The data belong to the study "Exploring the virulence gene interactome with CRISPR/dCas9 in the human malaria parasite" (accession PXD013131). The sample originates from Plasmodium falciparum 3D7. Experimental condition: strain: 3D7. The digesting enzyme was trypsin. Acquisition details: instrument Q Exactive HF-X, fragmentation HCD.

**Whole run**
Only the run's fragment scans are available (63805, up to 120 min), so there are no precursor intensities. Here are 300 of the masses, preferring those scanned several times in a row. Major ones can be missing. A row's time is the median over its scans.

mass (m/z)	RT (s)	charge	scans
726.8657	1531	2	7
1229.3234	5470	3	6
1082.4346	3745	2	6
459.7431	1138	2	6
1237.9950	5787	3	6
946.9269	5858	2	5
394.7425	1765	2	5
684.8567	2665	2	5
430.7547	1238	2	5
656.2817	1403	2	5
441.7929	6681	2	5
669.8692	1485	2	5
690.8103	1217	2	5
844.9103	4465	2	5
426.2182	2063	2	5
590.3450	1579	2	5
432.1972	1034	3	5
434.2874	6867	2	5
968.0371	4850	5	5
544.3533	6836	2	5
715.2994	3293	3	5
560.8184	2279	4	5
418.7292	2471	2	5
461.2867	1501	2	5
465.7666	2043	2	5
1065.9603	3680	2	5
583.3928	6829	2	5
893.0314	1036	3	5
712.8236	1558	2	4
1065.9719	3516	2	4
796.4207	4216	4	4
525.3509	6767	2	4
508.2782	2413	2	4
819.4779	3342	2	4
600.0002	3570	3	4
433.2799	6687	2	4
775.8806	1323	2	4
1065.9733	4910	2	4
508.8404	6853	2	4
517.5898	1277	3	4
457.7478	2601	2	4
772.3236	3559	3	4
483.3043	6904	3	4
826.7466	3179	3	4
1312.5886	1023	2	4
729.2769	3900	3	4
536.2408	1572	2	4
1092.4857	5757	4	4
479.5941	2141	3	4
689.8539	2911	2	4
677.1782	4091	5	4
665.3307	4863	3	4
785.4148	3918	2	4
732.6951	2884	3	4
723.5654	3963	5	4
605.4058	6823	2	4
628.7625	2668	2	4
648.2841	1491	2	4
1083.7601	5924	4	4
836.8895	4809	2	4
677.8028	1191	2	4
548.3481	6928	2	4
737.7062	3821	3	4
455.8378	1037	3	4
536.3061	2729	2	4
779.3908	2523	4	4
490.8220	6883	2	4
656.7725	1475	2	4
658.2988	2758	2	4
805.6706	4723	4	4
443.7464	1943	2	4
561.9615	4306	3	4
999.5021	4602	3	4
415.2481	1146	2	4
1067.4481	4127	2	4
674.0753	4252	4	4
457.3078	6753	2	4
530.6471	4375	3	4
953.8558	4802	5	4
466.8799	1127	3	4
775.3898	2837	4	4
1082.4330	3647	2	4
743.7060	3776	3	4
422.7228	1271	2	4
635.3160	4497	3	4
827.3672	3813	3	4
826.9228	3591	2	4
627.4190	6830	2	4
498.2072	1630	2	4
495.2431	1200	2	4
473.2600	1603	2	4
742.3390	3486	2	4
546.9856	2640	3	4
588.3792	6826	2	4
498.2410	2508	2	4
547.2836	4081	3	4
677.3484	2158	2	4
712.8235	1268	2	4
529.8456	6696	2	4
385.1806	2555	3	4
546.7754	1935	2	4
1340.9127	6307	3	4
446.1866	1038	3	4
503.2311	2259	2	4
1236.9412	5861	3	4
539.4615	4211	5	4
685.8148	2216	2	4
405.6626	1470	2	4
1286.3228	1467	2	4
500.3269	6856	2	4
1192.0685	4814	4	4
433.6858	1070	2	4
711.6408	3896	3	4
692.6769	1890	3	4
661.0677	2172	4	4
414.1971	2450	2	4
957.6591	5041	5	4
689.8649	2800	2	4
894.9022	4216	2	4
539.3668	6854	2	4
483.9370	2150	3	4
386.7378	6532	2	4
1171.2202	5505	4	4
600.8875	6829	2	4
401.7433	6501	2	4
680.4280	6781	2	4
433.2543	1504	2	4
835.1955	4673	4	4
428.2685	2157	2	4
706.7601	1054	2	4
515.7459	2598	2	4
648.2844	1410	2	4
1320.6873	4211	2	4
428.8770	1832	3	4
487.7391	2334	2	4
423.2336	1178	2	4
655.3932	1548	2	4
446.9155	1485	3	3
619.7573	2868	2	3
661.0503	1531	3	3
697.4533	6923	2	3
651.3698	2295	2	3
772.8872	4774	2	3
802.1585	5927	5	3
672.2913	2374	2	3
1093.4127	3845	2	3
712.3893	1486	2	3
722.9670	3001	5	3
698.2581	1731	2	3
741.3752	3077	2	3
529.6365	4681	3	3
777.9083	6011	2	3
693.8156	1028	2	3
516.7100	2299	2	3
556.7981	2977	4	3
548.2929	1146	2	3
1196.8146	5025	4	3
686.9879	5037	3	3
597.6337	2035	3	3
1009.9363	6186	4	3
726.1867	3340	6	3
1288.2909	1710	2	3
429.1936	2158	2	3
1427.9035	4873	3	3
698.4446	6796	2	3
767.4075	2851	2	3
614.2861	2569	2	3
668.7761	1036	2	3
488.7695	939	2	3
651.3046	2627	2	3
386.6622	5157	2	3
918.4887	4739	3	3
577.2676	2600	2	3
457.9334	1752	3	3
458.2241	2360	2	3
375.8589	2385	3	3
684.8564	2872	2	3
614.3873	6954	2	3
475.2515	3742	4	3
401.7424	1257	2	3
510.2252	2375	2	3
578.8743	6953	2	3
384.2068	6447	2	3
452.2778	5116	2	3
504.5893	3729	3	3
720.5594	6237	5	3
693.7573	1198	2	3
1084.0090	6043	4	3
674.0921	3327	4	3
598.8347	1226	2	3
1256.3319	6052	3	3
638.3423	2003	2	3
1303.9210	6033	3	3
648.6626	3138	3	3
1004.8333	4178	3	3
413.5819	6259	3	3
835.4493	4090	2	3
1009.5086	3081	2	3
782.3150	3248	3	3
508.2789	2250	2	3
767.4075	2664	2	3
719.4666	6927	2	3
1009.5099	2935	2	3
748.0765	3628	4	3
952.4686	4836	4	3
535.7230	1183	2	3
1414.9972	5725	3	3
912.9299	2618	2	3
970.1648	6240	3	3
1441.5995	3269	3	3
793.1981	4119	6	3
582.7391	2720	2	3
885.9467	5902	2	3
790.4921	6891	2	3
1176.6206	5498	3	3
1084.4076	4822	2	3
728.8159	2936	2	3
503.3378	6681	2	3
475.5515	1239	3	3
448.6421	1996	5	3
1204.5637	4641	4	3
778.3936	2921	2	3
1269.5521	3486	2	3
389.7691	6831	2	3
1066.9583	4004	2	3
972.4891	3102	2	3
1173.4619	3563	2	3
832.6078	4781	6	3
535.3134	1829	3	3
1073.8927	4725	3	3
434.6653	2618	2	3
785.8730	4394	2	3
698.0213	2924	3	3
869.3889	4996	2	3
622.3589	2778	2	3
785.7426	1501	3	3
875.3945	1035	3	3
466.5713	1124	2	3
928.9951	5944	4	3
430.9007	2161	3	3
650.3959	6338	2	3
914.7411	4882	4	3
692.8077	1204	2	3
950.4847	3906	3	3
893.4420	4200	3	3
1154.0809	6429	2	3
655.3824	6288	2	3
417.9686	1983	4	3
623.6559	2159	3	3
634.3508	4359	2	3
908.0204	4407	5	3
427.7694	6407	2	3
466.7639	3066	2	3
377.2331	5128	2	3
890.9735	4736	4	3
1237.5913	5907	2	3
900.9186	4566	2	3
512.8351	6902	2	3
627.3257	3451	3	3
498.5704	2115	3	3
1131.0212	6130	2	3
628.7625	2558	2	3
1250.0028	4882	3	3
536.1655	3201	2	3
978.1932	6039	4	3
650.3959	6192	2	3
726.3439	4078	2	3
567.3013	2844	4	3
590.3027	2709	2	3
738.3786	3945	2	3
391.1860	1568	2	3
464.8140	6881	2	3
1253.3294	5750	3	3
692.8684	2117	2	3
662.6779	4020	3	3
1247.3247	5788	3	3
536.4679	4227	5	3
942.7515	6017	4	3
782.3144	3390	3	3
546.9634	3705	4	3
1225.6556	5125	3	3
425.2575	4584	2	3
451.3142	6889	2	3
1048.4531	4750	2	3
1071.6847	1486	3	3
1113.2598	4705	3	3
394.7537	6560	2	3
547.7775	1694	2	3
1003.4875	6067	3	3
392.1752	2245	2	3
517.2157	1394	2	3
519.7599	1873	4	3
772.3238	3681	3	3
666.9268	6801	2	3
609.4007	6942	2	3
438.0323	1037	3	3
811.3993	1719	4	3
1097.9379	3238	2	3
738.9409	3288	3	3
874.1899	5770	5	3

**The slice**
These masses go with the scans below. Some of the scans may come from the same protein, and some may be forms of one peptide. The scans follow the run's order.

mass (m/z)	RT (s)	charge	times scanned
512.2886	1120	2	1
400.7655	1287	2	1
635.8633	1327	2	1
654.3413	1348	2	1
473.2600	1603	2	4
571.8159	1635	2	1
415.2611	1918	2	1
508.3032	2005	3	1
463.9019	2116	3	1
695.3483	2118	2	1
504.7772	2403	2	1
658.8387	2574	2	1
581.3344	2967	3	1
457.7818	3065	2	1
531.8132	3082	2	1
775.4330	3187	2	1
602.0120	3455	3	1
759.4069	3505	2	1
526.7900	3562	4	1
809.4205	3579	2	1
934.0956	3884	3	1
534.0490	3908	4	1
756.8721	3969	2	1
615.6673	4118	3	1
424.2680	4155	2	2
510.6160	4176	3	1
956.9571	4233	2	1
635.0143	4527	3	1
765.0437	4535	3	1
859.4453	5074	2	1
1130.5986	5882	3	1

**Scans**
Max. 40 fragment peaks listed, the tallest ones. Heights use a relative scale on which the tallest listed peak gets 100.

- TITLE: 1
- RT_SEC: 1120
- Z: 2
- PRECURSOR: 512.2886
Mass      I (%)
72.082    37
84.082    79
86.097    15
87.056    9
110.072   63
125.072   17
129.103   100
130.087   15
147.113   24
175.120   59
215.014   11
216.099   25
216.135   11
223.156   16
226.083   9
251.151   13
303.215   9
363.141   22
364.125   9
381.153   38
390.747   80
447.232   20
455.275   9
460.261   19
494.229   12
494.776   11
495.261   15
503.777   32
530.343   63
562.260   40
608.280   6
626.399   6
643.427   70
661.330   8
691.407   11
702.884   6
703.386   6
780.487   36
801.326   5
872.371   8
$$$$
Candidates:
* NEHINIKR (0.99)
Peak annotations:
ion	m/z
imm K-NH3	84.082
imm L/I	86.097
a1	87.056
imm H	110.072
y1	175.120
a2	216.099
int HI-CO	223.156
b2-H2O	226.083
int HI	251.151
y2	303.215
b3-H2O	363.141
b3-NH3	364.125
b3	381.153
y6²⁺	390.747
prec-NH3²⁺	503.777
y4	530.343
b5	608.280
y5-NH3	626.399
y5	643.427
y6	780.487

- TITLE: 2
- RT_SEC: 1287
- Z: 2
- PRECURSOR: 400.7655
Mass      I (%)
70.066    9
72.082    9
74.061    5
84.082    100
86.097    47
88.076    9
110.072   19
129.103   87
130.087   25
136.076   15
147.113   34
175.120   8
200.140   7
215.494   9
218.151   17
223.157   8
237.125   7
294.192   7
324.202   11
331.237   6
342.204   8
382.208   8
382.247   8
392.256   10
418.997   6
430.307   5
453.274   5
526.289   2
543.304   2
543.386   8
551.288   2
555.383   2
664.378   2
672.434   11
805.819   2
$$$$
Candidates:
* KEIVIAK (0.99)
Peak annotations:
ion	m/z
imm V	72.082
imm K-NH3	84.082
imm L/I	86.097
y1-H2O	129.103
y1-NH3	130.087
y1	147.113
y2-H2O	200.140
y2	218.151
y3	331.237
int EIV	342.204
prec-NH3²⁺	392.256
y4	430.307
b4-NH3	453.274
y5	543.386
y6	672.434

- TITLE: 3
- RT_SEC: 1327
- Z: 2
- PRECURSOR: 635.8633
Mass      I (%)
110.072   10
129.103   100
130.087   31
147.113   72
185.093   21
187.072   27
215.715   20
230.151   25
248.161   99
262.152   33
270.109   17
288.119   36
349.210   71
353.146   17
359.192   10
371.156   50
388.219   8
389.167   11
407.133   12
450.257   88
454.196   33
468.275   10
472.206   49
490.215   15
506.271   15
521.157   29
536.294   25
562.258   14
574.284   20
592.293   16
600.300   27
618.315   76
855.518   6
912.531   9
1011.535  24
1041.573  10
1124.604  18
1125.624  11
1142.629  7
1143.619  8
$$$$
Candidates:
* KTEGPKPAAMIK (0.99)
Peak annotations:
ion	m/z
y1-H2O	129.103
y1-NH3	130.087
y1	147.113
b2	230.151
b3	359.192
b10²⁺	506.271
y8	855.518
y9	912.531
b10	1011.535
y10	1041.573
b11	1124.604
y11	1142.629

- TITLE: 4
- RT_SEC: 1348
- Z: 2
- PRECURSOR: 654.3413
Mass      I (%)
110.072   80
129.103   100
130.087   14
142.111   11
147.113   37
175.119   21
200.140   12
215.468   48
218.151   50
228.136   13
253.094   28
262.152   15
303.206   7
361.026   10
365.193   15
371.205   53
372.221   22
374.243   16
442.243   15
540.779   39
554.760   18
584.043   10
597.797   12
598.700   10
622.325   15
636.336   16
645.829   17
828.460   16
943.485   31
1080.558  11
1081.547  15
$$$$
Candidates:
* INHDYYKGVAK (0.99)
Peak annotations:
ion	m/z
imm H	110.072
y1-H2O	129.103
y1-NH3	130.087
y1	147.113
a2	200.140
y2	218.151
b2	228.136
int HD	253.094
b3	365.193
y4	374.243
y9²⁺	540.779
y10²⁺	597.797
prec-NH3²⁺	645.829
y7	828.460
y8	943.485
y9	1080.558

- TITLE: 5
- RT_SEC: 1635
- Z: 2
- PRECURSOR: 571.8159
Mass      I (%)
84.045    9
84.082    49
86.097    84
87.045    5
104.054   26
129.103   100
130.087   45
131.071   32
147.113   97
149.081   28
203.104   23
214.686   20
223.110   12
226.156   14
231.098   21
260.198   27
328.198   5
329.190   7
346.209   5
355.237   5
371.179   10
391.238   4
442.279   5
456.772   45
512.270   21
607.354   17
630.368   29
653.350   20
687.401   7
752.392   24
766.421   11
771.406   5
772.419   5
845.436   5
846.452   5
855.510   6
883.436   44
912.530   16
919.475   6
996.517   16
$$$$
Compared with scan 3, the neutral mass is about 128.09 Da lighter. Shared peaks include scan 3's y1, y8 and y9. Moved by the same mass: scan 3's b3 to 231.098 (b2 here), b10 to 883.436 (b9 here), b11 to 996.517 (b10 here).
Candidates:
* TEGPKPAAMIK (0.99)
Peak annotations:
ion	m/z
imm E-H2O	84.045
imm K-NH3	84.082
imm L/I	86.097
imm M	104.054
y1-H2O	129.103
y1-NH3	130.087
y1	147.113
a2	203.104
int PK	226.156
b2	231.098
y2	260.198
y3	391.238
y9²⁺	456.772
y6	630.368
b8	752.392
y8	855.510
b9	883.436
y9	912.530
b10	996.517

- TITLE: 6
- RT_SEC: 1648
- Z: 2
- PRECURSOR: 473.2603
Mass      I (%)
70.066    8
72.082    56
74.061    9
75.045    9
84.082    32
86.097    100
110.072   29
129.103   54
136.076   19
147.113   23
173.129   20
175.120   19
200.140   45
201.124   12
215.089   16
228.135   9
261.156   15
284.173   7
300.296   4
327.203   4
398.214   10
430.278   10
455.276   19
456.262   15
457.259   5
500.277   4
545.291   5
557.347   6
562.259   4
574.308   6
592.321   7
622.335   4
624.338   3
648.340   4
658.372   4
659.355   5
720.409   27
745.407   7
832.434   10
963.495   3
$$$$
Candidates:
* ISSLFHNK (0.99)
Peak annotations:
ion	m/z
imm K-NH3	84.082
imm L/I	86.097
imm H	110.072
y1-H2O	129.103
y1	147.113
a2	173.129
b2	201.124
y2	261.156
y3	398.214
y4	545.291
y5	658.372
y6	745.407
y7	832.434

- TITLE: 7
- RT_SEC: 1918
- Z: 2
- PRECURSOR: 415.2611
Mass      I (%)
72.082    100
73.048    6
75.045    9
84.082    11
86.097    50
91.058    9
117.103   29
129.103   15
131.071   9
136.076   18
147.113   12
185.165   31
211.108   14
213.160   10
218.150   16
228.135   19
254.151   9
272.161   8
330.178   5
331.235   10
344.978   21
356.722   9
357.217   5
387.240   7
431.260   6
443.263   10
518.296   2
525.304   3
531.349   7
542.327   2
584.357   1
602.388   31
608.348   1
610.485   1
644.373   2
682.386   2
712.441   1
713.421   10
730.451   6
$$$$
Candidates:
* VQASLLAK (0.99)
Peak annotations:
ion	m/z
imm V	72.082
imm K-NH3	84.082
imm L/I	86.097
y1-H2O	129.103
y1	147.113
b2-NH3	211.108
y2	218.150
b2	228.135
int ASL-H2O	254.151
int ASL	272.161
y3	331.235
y7-H2O²⁺	356.722
y7-NH3²⁺	357.217
y5	531.349
y6	602.388
y7-H2O	712.441
y7-NH3	713.421
y7	730.451

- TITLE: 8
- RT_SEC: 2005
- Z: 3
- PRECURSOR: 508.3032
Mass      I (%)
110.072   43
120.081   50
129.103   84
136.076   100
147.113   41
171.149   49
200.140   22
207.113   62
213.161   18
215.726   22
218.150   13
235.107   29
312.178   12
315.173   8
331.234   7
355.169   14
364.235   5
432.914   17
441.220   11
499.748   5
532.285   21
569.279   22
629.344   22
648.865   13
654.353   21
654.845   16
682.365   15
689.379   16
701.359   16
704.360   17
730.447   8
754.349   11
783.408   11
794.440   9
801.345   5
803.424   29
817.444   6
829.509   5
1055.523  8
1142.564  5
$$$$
Against scan 7, the neutral mass is about 693.38 Da heavier. Shared peaks include that scan's y1, y2, y3 and y7.
Candidates:
* IIHSDKVQASLLAK (0.99)
Peak annotations:
ion	m/z
imm H	110.072
y1-H2O	129.103
y1	147.113
y2-H2O	200.140
y2	218.150
y3	331.234
b3	364.235
y12³⁺	432.914
y12²⁺	648.865
y7	730.447
y8	829.509
Probably mixed in: YAFSGGGTTIQEHR/3 at m/z 508.58, with b2 235.107, y2 312.178, y3 441.220, y4 569.279, y5 682.365, y6 783.408, y10 1055.523, y11 1142.564

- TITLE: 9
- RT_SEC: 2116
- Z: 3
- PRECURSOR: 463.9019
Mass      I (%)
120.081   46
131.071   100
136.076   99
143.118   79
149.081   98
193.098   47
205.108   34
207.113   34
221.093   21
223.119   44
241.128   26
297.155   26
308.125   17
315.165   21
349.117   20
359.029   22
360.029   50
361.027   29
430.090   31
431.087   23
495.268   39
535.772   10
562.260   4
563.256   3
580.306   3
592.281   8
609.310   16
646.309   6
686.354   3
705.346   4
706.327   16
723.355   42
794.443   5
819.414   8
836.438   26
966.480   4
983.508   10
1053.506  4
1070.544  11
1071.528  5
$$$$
Candidates:
* VGYSFINNPNHK (0.99)
Peak annotations:
ion	m/z
imm F	120.081
imm Y	136.076
int GYS	308.125
y4	495.268
y9²⁺	535.772
y5-NH3	592.281
y5	609.310
y6-NH3	706.327
y6	723.355
y7-NH3	819.414
y7	836.438
y8-NH3	966.480
y8	983.508
y9-NH3	1053.506
y9	1070.544

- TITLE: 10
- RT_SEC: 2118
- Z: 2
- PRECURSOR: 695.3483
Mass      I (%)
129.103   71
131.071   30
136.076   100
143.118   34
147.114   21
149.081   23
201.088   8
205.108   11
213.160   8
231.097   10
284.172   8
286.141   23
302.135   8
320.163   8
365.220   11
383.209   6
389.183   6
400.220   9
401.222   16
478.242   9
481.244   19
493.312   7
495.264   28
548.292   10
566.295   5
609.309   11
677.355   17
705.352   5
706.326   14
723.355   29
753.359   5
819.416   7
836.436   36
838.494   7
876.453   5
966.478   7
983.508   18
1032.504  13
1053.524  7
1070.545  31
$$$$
Same neutral mass as scan 9, in a different charge state and at about the same time. Recurring here: that scan's y4, y5, y6, y7, y8 and y9.
Candidates:
* VGYSFINNPNHK (0.99)
Peak annotations:
ion	m/z
a2	129.103
imm Y	136.076
y1	147.114
y2	284.172
b3	320.163
b4-H2O	389.183
y4-NH3	478.242
y4	495.264
y5	609.309
y6-NH3	706.326
y6	723.355
y7-NH3	819.416
y7	836.436
y8-NH3	966.478
y8	983.508
y9-NH3	1053.524
y9	1070.545

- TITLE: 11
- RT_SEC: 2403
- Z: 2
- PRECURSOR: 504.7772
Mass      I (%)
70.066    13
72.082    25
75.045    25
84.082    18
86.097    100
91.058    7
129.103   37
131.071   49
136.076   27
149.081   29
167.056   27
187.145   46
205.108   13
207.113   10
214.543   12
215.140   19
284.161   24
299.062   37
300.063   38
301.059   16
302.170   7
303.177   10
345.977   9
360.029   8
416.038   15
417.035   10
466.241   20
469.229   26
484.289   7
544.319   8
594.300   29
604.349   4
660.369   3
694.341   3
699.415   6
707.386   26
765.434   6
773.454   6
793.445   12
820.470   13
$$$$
Candidates:
* STLLQYGAR (0.99)
Peak annotations:
ion	m/z
imm L/I	86.097
imm Y	136.076
b3-H2O	284.161
b3	302.170
y3	303.177
y4	466.241
y5	594.300
y6	707.386
y7	820.470

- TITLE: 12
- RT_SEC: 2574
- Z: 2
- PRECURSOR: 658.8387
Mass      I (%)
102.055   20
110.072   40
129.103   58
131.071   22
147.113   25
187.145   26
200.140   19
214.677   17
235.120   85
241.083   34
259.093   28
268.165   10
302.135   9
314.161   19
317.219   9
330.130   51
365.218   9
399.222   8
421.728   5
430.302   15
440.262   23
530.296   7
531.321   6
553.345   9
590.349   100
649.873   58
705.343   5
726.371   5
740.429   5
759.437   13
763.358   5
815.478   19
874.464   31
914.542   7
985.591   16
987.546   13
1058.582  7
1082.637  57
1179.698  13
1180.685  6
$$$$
Candidates:
* [Acetyl]-SEALDIDNAKAK (0.99)
Peak annotations:
ion	m/z
a1	102.055
y1-H2O	129.103
y1	147.113
y2-H2O	200.140
b2-H2O	241.083
b2	259.093
a3	302.135
b3	330.130
y5	531.321
y7	759.437
y8	874.464
y9	987.546
y10	1058.582
Probably mixed in: HPPAVYVLPPAR/2 at m/z 658.88, with b2 235.120, y4 440.262, y5 553.345, y7 815.478, y8 914.542, y9 985.591, y10 1082.637

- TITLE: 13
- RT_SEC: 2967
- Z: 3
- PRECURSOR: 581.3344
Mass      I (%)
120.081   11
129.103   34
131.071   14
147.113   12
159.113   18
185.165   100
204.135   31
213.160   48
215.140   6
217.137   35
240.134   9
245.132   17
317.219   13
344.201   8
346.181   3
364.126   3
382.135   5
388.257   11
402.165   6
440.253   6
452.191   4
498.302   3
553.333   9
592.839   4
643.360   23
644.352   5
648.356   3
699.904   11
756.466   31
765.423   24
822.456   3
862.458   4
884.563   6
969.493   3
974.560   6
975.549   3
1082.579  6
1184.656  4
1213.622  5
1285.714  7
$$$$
Candidates:
* VIMITGDQKPTAVAIGK (0.99)
Peak annotations:
ion	m/z
y1-H2O	129.103
y1	147.113
y3²⁺	159.113
a2	185.165
y2	204.135
b2	213.160
int IT	215.140
int IM-CO	217.137
int IM	245.132
y3	317.219
b3	344.201
int MIT	346.181
y4	388.257
int TGDQ	402.165
int PTAVA	440.253
y10-NH3²⁺	498.302
int PTAVAI	553.333
y12²⁺	592.839
y13²⁺	643.360
y14²⁺	699.904
y8	756.466
y15²⁺	765.423
y9	884.563
y13	1285.714

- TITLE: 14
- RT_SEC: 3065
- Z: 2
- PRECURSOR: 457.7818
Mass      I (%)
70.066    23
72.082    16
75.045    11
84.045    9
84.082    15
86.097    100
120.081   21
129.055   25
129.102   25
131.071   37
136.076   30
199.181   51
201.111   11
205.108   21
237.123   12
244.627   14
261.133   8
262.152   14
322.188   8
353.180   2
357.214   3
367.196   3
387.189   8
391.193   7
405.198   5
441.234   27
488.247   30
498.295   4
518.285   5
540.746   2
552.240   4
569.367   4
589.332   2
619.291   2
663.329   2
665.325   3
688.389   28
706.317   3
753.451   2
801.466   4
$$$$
Candidates:
* LIGLIEEK (0.98)
Peak annotations:
ion	m/z
imm E-H2O	84.045
imm K-NH3	84.082
imm L/I	86.097
y1-H2O	129.102
a2	199.181
y3-H2O	387.189
y3	405.198
y4	518.285
y6	688.389
y7	801.466
Probably mixed in: VKLDIPSMPESR/3 at m/z 457.91, with y2 262.152, y3 391.193, y4 488.247, b5 569.367, y5 619.291, y6 706.317, b7 753.451

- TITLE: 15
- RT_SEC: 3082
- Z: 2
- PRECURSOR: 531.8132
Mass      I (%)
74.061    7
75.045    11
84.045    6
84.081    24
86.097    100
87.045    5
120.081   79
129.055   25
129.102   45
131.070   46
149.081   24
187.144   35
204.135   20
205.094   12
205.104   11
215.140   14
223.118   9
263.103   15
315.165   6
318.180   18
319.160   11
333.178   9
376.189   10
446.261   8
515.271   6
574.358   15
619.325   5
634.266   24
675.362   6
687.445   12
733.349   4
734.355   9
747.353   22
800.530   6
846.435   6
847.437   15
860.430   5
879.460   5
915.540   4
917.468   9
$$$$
Candidates:
* FDLIKIEGK (0.99)
Peak annotations:
ion	m/z
imm E-H2O	84.045
imm K-NH3	84.081
imm L/I	86.097
imm F	120.081
y1-H2O	129.102
y2	204.135
b2	263.103
y3-H2O	315.165
y3	333.178
b3	376.189
y4	446.261
y5	574.358
y6	687.445
y7	800.530
y8	915.540

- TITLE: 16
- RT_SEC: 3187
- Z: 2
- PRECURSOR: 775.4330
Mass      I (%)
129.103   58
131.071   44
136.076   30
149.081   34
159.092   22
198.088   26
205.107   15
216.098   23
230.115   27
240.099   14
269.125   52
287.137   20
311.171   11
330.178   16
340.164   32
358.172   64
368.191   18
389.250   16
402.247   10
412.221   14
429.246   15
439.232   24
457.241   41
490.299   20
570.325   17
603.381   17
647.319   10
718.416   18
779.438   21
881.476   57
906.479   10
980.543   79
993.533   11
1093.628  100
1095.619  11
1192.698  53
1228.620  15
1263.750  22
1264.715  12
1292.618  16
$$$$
Candidates:
* GASAAVIVYDITNKK (0.99)
Peak annotations:
ion	m/z
y1-H2O	129.103
imm Y	136.076
b3-H2O	198.088
b3	216.098
int ASA	230.115
b4-H2O	269.125
b4	287.137
a5	330.178
b5-H2O	340.164
b5	358.172
y3	389.250
a6	429.246
b6-H2O	439.232
b6	457.241
y4	490.299
b7	570.325
y5	603.381
y6	718.416
y7	881.476
y8	980.543
y9	1093.628
y10	1192.698

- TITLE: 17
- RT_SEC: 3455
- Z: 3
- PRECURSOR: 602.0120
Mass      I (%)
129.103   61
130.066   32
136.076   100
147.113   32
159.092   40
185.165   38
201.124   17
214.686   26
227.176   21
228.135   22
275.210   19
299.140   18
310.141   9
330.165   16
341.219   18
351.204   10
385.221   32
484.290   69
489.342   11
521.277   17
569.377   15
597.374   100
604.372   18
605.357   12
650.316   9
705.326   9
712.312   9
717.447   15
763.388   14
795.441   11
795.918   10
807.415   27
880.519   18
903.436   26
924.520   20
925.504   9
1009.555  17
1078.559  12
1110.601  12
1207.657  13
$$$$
Candidates:
* RIDVIPTEYIDTIKK (0.99)
Peak annotations:
ion	m/z
y1-H2O	129.103
imm Y	136.076
y1	147.113
y2	275.210
int IDT	330.165
b3	385.221
b4	484.290
y4	489.342
a5	569.377
b5	597.374
y5	604.372
y6	717.447
y7	880.519
b8	924.520
y8	1009.555
y9	1110.601
y10	1207.657

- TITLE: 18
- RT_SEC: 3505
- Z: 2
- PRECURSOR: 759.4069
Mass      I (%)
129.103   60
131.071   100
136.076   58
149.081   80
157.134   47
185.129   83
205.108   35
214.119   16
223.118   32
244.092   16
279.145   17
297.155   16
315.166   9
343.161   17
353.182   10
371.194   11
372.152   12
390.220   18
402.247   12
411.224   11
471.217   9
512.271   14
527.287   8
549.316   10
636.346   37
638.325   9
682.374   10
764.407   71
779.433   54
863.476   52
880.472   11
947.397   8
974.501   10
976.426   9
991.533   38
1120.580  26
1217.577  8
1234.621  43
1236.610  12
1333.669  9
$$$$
Candidates:
* ALVNEQVQSFNLR (0.99)
Peak annotations:
ion	m/z
a2	157.134
b2	185.129
int VN	214.119
int NE	244.092
int VQS-H2O	297.155
int VQS	315.166
int VNE	343.161
int NEQ	372.152
y3	402.247
b5	527.287
y4	549.316
y5	636.346
y6	764.407
y7	863.476
y8-NH3	974.501
y8	991.533
y9	1120.580
y10	1234.621

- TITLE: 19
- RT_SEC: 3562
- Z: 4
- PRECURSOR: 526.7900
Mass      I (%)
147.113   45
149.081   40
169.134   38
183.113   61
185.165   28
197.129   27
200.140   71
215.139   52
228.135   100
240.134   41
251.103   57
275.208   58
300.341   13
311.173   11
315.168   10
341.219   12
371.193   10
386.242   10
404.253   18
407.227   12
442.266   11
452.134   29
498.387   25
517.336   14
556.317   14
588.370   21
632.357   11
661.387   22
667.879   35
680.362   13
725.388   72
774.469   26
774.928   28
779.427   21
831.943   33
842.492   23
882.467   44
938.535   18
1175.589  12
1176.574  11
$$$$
Candidates:
* LNITNVDAYRDLQAIEKK (0.99)
Peak annotations:
ion	m/z
y1	147.113
int IT-H2O	197.129
a2	200.140
int IT	215.139
b2	228.135
y2	275.208
int TNV	315.168
b3	341.219
y3-H2O	386.242
y3	404.253
b4	442.266
y4	517.336
b5	556.317
y5	588.370
y10²⁺	632.357
y11²⁺	667.879
y12²⁺	725.388
y13²⁺	774.928
y14²⁺	831.943
y15²⁺	882.467

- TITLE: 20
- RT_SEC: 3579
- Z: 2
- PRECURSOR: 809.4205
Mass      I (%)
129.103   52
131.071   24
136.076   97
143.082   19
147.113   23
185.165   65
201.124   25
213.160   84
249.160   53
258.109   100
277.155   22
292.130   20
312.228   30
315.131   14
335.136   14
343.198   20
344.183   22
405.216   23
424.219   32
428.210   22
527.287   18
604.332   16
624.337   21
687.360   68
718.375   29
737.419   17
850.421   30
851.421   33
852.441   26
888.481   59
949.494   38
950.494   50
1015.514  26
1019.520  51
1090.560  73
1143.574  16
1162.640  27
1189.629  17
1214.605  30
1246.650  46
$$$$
Candidates:
* AADIGVAMGINGTEVAK with an M+1 precursor (0.99)
Peak annotations:
ion	m/z
y1-H2O	129.103
b2	143.082
y1	147.113
y2-NH3	201.124
b3	258.109
b6	527.287
y6	604.332
y7	718.375
y9	888.481
y10	1019.520
y11	1090.560
y12	1189.629
y13	1246.650

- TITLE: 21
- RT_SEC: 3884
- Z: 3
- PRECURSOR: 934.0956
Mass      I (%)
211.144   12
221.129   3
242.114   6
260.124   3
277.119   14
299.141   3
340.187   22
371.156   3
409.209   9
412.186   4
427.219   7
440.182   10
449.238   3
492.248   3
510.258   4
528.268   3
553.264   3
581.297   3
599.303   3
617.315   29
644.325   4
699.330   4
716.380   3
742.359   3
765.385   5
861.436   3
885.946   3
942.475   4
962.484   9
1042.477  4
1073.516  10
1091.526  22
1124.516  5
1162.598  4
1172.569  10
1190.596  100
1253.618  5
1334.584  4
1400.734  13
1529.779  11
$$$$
Candidates:
* [Acetyl]-AYYLSNLNNNEKYETNQSYNSTK (0.90)
Peak annotations:
ion	m/z
b2	277.119
a3	412.186
b3	440.182
y4	449.238
b4	553.264
y6	699.330
y9	1042.477
y19²⁺	1124.516
y11	1334.584

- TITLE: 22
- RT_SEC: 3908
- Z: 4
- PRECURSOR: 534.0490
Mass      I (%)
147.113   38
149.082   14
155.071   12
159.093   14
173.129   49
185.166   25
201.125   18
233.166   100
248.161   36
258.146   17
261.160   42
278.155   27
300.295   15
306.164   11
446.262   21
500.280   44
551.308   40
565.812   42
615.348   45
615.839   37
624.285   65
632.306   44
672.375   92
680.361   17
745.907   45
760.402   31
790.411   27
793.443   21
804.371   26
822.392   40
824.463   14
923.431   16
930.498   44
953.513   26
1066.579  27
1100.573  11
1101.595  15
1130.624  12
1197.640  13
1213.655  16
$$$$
Candidates:
* TKEAVNFLVSLGLKDEVNR with an M+1 precursor (0.90)
Peak annotations:
ion	m/z
int SLG	258.146
y10²⁺	565.812
y11²⁺	615.348
y5	632.306
y6	760.402
b7	790.411
y14-H2O²⁺	793.443
y8	930.498
y10	1130.624

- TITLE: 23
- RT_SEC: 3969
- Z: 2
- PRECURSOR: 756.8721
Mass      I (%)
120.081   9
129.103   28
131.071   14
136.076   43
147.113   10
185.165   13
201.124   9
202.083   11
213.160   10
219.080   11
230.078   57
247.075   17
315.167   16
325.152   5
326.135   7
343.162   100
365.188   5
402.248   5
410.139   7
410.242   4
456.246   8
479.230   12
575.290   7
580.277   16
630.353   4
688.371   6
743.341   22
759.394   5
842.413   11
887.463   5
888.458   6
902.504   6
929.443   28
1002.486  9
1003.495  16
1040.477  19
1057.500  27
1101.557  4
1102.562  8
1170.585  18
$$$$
Candidates:
* NDLIQSVYTNMSK (0.99)
Peak annotations:
ion	m/z
y1-H2O	129.103
imm Y	136.076
y1	147.113
a2	202.083
int MS	219.080
b2	230.078
a3	315.167
b3-H2O	325.152
b3-NH3	326.135
b3	343.162
y3	365.188
b4	456.246
y4	479.230
y5	580.277
y6	743.341
y7	842.413
y8	929.443
y9-NH3	1040.477
y9	1057.500
y10	1170.585

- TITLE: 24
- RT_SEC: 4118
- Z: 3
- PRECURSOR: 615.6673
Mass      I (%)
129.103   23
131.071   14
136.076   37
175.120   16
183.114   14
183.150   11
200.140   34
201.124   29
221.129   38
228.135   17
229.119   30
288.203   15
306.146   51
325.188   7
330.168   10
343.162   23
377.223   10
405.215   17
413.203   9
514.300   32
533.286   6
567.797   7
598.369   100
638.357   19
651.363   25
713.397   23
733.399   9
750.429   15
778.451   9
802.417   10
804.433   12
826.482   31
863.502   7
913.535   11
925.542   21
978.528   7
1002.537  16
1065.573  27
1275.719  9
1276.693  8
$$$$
Candidates:
* VENINPLSDIVHPELR (0.99)
Peak annotations:
ion	m/z
y1	175.120
a2	201.124
b2	229.119
y2	288.203
int INP	325.188
b3	343.162
int PLSD	413.203
y4	514.300
y9²⁺	533.286
y11²⁺	638.357
y5	651.363
y6-NH3	733.399
y6	750.429
y7	863.502
y8	978.528
y9	1065.573
y11	1275.719

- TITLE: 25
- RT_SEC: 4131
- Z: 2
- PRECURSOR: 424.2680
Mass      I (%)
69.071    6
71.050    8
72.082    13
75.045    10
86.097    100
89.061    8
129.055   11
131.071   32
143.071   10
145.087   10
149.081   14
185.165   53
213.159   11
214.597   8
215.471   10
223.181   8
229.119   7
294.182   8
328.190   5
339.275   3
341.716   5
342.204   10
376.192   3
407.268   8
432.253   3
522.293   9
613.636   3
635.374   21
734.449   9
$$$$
Candidates:
* IDIVFLK (0.90)
Peak annotations:
ion	m/z
imm V	72.082
imm L/I	86.097
b2	229.119
b3	342.204
y3	407.268
y6	734.449

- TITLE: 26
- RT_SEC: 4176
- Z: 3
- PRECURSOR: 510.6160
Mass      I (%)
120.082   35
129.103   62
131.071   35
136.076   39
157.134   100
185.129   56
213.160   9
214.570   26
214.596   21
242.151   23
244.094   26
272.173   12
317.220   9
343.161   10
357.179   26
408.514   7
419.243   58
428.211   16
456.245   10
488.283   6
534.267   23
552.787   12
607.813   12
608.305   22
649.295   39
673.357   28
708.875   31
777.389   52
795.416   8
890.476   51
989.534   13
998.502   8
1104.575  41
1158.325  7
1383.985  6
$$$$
Candidates:
* IALQDVIKDDFPR (0.99)
Peak annotations:
ion	m/z
imm F	120.082
a2	157.134
b2	185.129
int VI	213.160
int LQ	242.151
int QD	244.094
y2	272.173
int QDV	343.161
int LQD	357.179
y3	419.243
int ALQD	428.211
int LQDV	456.245
y4	534.267
y9²⁺	552.787
y10-H2O²⁺	607.813
y10-NH3²⁺	608.305
y5	649.295
y11²⁺	673.357
y12²⁺	708.875
y6	777.389
y7	890.476
y8	989.534
y9	1104.575

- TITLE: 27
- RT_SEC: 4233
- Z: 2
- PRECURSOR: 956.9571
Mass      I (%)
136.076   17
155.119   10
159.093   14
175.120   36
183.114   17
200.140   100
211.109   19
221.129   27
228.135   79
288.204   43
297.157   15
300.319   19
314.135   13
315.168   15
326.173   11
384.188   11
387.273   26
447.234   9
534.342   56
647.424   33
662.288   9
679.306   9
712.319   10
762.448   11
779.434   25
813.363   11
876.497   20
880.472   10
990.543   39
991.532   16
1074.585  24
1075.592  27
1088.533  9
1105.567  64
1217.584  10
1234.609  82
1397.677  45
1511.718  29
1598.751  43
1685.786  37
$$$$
Candidates:
* NLSSNYEDNNDIFVLR (0.99)
Peak annotations:
ion	m/z
imm Y	136.076
y1	175.120
a2	200.140
b2-NH3	211.109
b2	228.135
y2	288.204
b3-H2O	297.157
b3	315.168
b4-H2O	384.188
y3	387.273
y4	534.342
y5	647.424
b6	679.306
y6	762.448
y7	876.497
y8	990.543
y9-NH3	1088.533
y9	1105.567
y10-NH3	1217.584
y10	1234.609
y11	1397.677
y12	1511.718
y13	1598.751
y14	1685.786

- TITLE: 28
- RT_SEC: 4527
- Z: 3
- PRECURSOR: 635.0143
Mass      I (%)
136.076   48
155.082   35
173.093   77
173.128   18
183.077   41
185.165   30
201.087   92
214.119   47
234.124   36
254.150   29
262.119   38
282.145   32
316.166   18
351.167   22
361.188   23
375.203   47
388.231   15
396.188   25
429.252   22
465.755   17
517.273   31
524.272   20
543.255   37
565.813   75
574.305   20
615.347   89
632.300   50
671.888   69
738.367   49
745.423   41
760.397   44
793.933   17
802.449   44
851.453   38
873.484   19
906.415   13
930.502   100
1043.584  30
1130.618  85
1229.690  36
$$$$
Candidates:
* EAVNFLVSLGLKDEVNR (0.99)
Peak annotations:
ion	m/z
a2	173.093
b2-H2O	183.077
b2	201.087
int VN	214.119
int NF-CO	234.124
int NF	262.119
b3-H2O	282.145
int VNF	361.188
int NFL	375.203
y3	388.231
b4-H2O	396.188
y8²⁺	465.755
y4	517.273
b5-H2O	543.255
y10²⁺	565.813
y11²⁺	615.347
y5	632.300
y12²⁺	671.888
y13²⁺	745.423
y6	760.397
y14-NH3²⁺	793.933
y14²⁺	802.449
y7	873.484
y8	930.502
y9	1043.584
y10	1130.618
y11	1229.690
Probably mixed in: KSMNIMNSFLVDTFEK/3 at m/z 635.32, with y4 524.272, b5 574.305, y6 738.367, y7 851.453, b8 906.415

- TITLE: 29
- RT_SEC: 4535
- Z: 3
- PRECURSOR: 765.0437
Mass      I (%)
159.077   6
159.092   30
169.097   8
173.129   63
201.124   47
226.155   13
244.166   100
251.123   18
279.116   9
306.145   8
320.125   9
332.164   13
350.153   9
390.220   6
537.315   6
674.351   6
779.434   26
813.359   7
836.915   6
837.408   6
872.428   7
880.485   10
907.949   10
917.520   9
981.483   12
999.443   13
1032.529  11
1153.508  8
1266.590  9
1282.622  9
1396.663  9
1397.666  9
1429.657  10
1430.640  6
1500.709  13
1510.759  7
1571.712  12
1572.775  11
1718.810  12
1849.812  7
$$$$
Candidates:
* SLMFAAYLNSYDTTLSRDPK (0.99)
Peak annotations:
ion	m/z
a2	173.129
b2	201.124
y2-H2O	226.155
y2	244.166
int MF-CO	251.123
int MF	279.116
int AAY	306.145
b3	332.164
int MFA	350.153
y14²⁺	836.915
y15²⁺	872.428
y16²⁺	907.949
y8	917.520
y17²⁺	981.483
y9	1032.529
y11	1282.622
y12	1396.663
y12 13C	1397.666

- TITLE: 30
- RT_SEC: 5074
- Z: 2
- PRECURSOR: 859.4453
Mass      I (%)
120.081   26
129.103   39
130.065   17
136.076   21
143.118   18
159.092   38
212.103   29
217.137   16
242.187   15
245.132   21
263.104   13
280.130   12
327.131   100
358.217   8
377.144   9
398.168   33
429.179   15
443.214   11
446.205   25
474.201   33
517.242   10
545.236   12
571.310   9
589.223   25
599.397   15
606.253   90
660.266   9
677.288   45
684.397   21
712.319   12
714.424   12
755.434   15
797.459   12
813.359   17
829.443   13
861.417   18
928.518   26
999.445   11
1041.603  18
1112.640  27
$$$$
Candidates:
* MILKIDDVIAPNDFN (0.99)
Peak annotations:
ion	m/z
imm F	120.081
int PN	212.103
a2	217.137
int LK	242.187
b2	245.132
y2-NH3	263.104
y2	280.130
int PND	327.131
b3	358.217
y3-H2O	377.144
int APND	398.168
int IDDV	443.214
int PNDF	474.201
y5-NH3	589.223
b5	599.397
y5	606.253
y6-NH3	660.266
y6	677.288
b6	714.424
b7	829.443
b8	928.518
b9	1041.603
b10	1112.640

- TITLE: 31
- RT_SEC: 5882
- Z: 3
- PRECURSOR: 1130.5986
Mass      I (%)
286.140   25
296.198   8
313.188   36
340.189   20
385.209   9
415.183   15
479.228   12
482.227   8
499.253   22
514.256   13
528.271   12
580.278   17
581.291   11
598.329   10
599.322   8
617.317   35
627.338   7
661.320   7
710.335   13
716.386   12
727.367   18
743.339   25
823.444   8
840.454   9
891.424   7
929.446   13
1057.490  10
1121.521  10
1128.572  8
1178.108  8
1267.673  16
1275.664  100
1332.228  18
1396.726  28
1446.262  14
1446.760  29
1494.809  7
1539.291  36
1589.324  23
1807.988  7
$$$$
Relative to scan 23, the neutral mass is about 1877.04 Da heavier. Recurring here: that scan's y4, y5, y6, y8 and y9.
Candidates:
* NVVGEVEIPVVFQTPIRNDLIQSVYTNMSK (0.90)
Peak annotations:
ion	m/z
int VGE	286.140
int PVV	296.198
b3	313.188
int EIP	340.189
int VVGE	385.209
int GEVE	415.183
y4	479.228
b5-NH3	482.227
b5	499.253
y5	580.278
b6-NH3	581.291
b6	598.329
b7-NH3	710.335
b7	727.367
y6	743.339
b8	840.454
y8	929.446
y9	1057.490
y22²⁺	1275.664
y23²⁺	1332.228
y24²⁺	1396.726
y25²⁺	1446.262
y25²⁺ 13C	1446.760
b14-NH3	1494.809
y27²⁺	1539.291

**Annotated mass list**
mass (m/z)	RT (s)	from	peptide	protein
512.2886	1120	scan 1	NEHINIKR	60S ribosomal protein L21 (Q8ILK3)
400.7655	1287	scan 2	KEIVIAK	ATP4
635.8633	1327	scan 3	KTEGPKPAAMIK	60S ribosomal protein L21 (Q8ILK3)
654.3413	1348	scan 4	INHDYYKGVAK	Large ribosomal subunit protein uL4 (Q8I431)
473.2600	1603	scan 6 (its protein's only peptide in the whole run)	ISSLFHNK	Guanine nucleotide-exchange factor SEC12 (Q8IIK2) (rests on one peptide)
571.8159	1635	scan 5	TEGPKPAAMIK	60S ribosomal protein L21 (Q8ILK3)
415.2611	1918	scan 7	VQASLLAK	Large ribosomal subunit protein uL4 (Q8I431)
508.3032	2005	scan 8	IIHSDKVQASLLAK	Large ribosomal subunit protein uL4 (Q8I431)
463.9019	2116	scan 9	VGYSFINNPNHK	ATP4
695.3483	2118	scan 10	VGYSFINNPNHK	ATP4
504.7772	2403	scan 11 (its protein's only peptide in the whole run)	STLLQYGAR	Alpha-soluble NSF attachment protein, putative (Q8I0X0) (rests on one peptide)
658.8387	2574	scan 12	[Acetyl]-SEALDIDNAKAK	FACT complex subunit (Q8I3T4)
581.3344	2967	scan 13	VIMITGDQKPTAVAIGK	ATP4
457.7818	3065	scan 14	LIGLIEEK	ATP4
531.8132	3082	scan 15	FDLIKIEGK	T-complex protein 1 subunit epsilon (O97282)
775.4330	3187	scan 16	GASAAVIVYDITNKK	Ras-related protein Rab-5C (Q8I274)
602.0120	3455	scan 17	RIDVIPTEYIDTIKK	FACT complex subunit (Q8I3T4)
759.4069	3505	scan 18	ALVNEQVQSFNLR	Pre-mRNA-splicing helicase BRR2, putative (Q8IFP1)
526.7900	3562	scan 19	LNITNVDAYRDLQAIEKK	T-complex protein 1 subunit epsilon (O97282)
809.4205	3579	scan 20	AADIGVAMGINGTEVAK with an M+1 precursor	ATP4
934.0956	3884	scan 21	[Acetyl]-AYYLSNLNNNEKYETNQSYNSTK	Ras-related protein Rab-5C (Q8I274)
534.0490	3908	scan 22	TKEAVNFLVSLGLKDEVNR with an M+1 precursor	Large ribosomal subunit protein uL4 (Q8I431)
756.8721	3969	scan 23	NDLIQSVYTNMSK	Large ribosomal subunit protein uL4 (Q8I431)
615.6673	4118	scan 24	VENINPLSDIVHPELR	ATP4
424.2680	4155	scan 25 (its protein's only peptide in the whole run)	IDIVFLK	Uncharacterized protein (Q8IL31) (rests on one peptide)
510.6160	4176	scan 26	IALQDVIKDDFPR	Dihydroorotase, putative (Q8IKA9)
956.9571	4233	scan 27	NLSSNYEDNNDIFVLR	FACT complex subunit (Q8I3T4)
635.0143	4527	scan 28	EAVNFLVSLGLKDEVNR	Large ribosomal subunit protein uL4 (Q8I431)
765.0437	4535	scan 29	SLMFAAYLNSYDTTLSRDPK	ATP4
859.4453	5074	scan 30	MILKIDDVIAPNDFN	T-complex protein 1 subunit epsilon (O97282)
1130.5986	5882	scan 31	NVVGEVEIPVVFQTPIRNDLIQSVYTNMSK	Large ribosomal subunit protein uL4 (Q8I431)

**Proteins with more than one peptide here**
- Scans 1, 3 and 5: 3 peptides of 60S ribosomal protein L21 (PF3D7_1426000, Q8ILK3). These scans cover residues 124-143 of its 161 residues.
- Scans 2, 9, 10, 13, 14, 20, 24 and 29: 7 peptides of P-type sodium-transporting ATPase4 (ATP4, A0A143ZZK9). These scans cover residues 512-518, 546-565, 587-598, 771-795, 875-891 and 1096-1111 of its 1264 residues.
- Scans 4, 7, 8, 22, 23, 28 and 31: 7 peptides of Large ribosomal subunit protein uL4 (PF3D7_0507100, Q8I431). These scans cover residues 17-46, 164-182, 292-305 and 371-381 of its 411 residues.
- Scans 12, 17 and 27: 3 peptides of FACT complex subunit (PF3D7_0517400, Q8I3T4). These scans cover residues 2-13, 673-688 and 986-1000 of its 1141 residues.
- Scans 15, 19 and 30: 3 peptides of T-complex protein 1 subunit epsilon (PF3D7_0320300, O97282). These scans cover residues 201-209, 261-278 and 521-535 of its 535 residues.
- Scans 16 and 21: 2 peptides of Ras-related protein Rab-5C (PF3D7_0106800, Q8I274). These scans cover residues 2-24 and 99-113 of its 214 residues.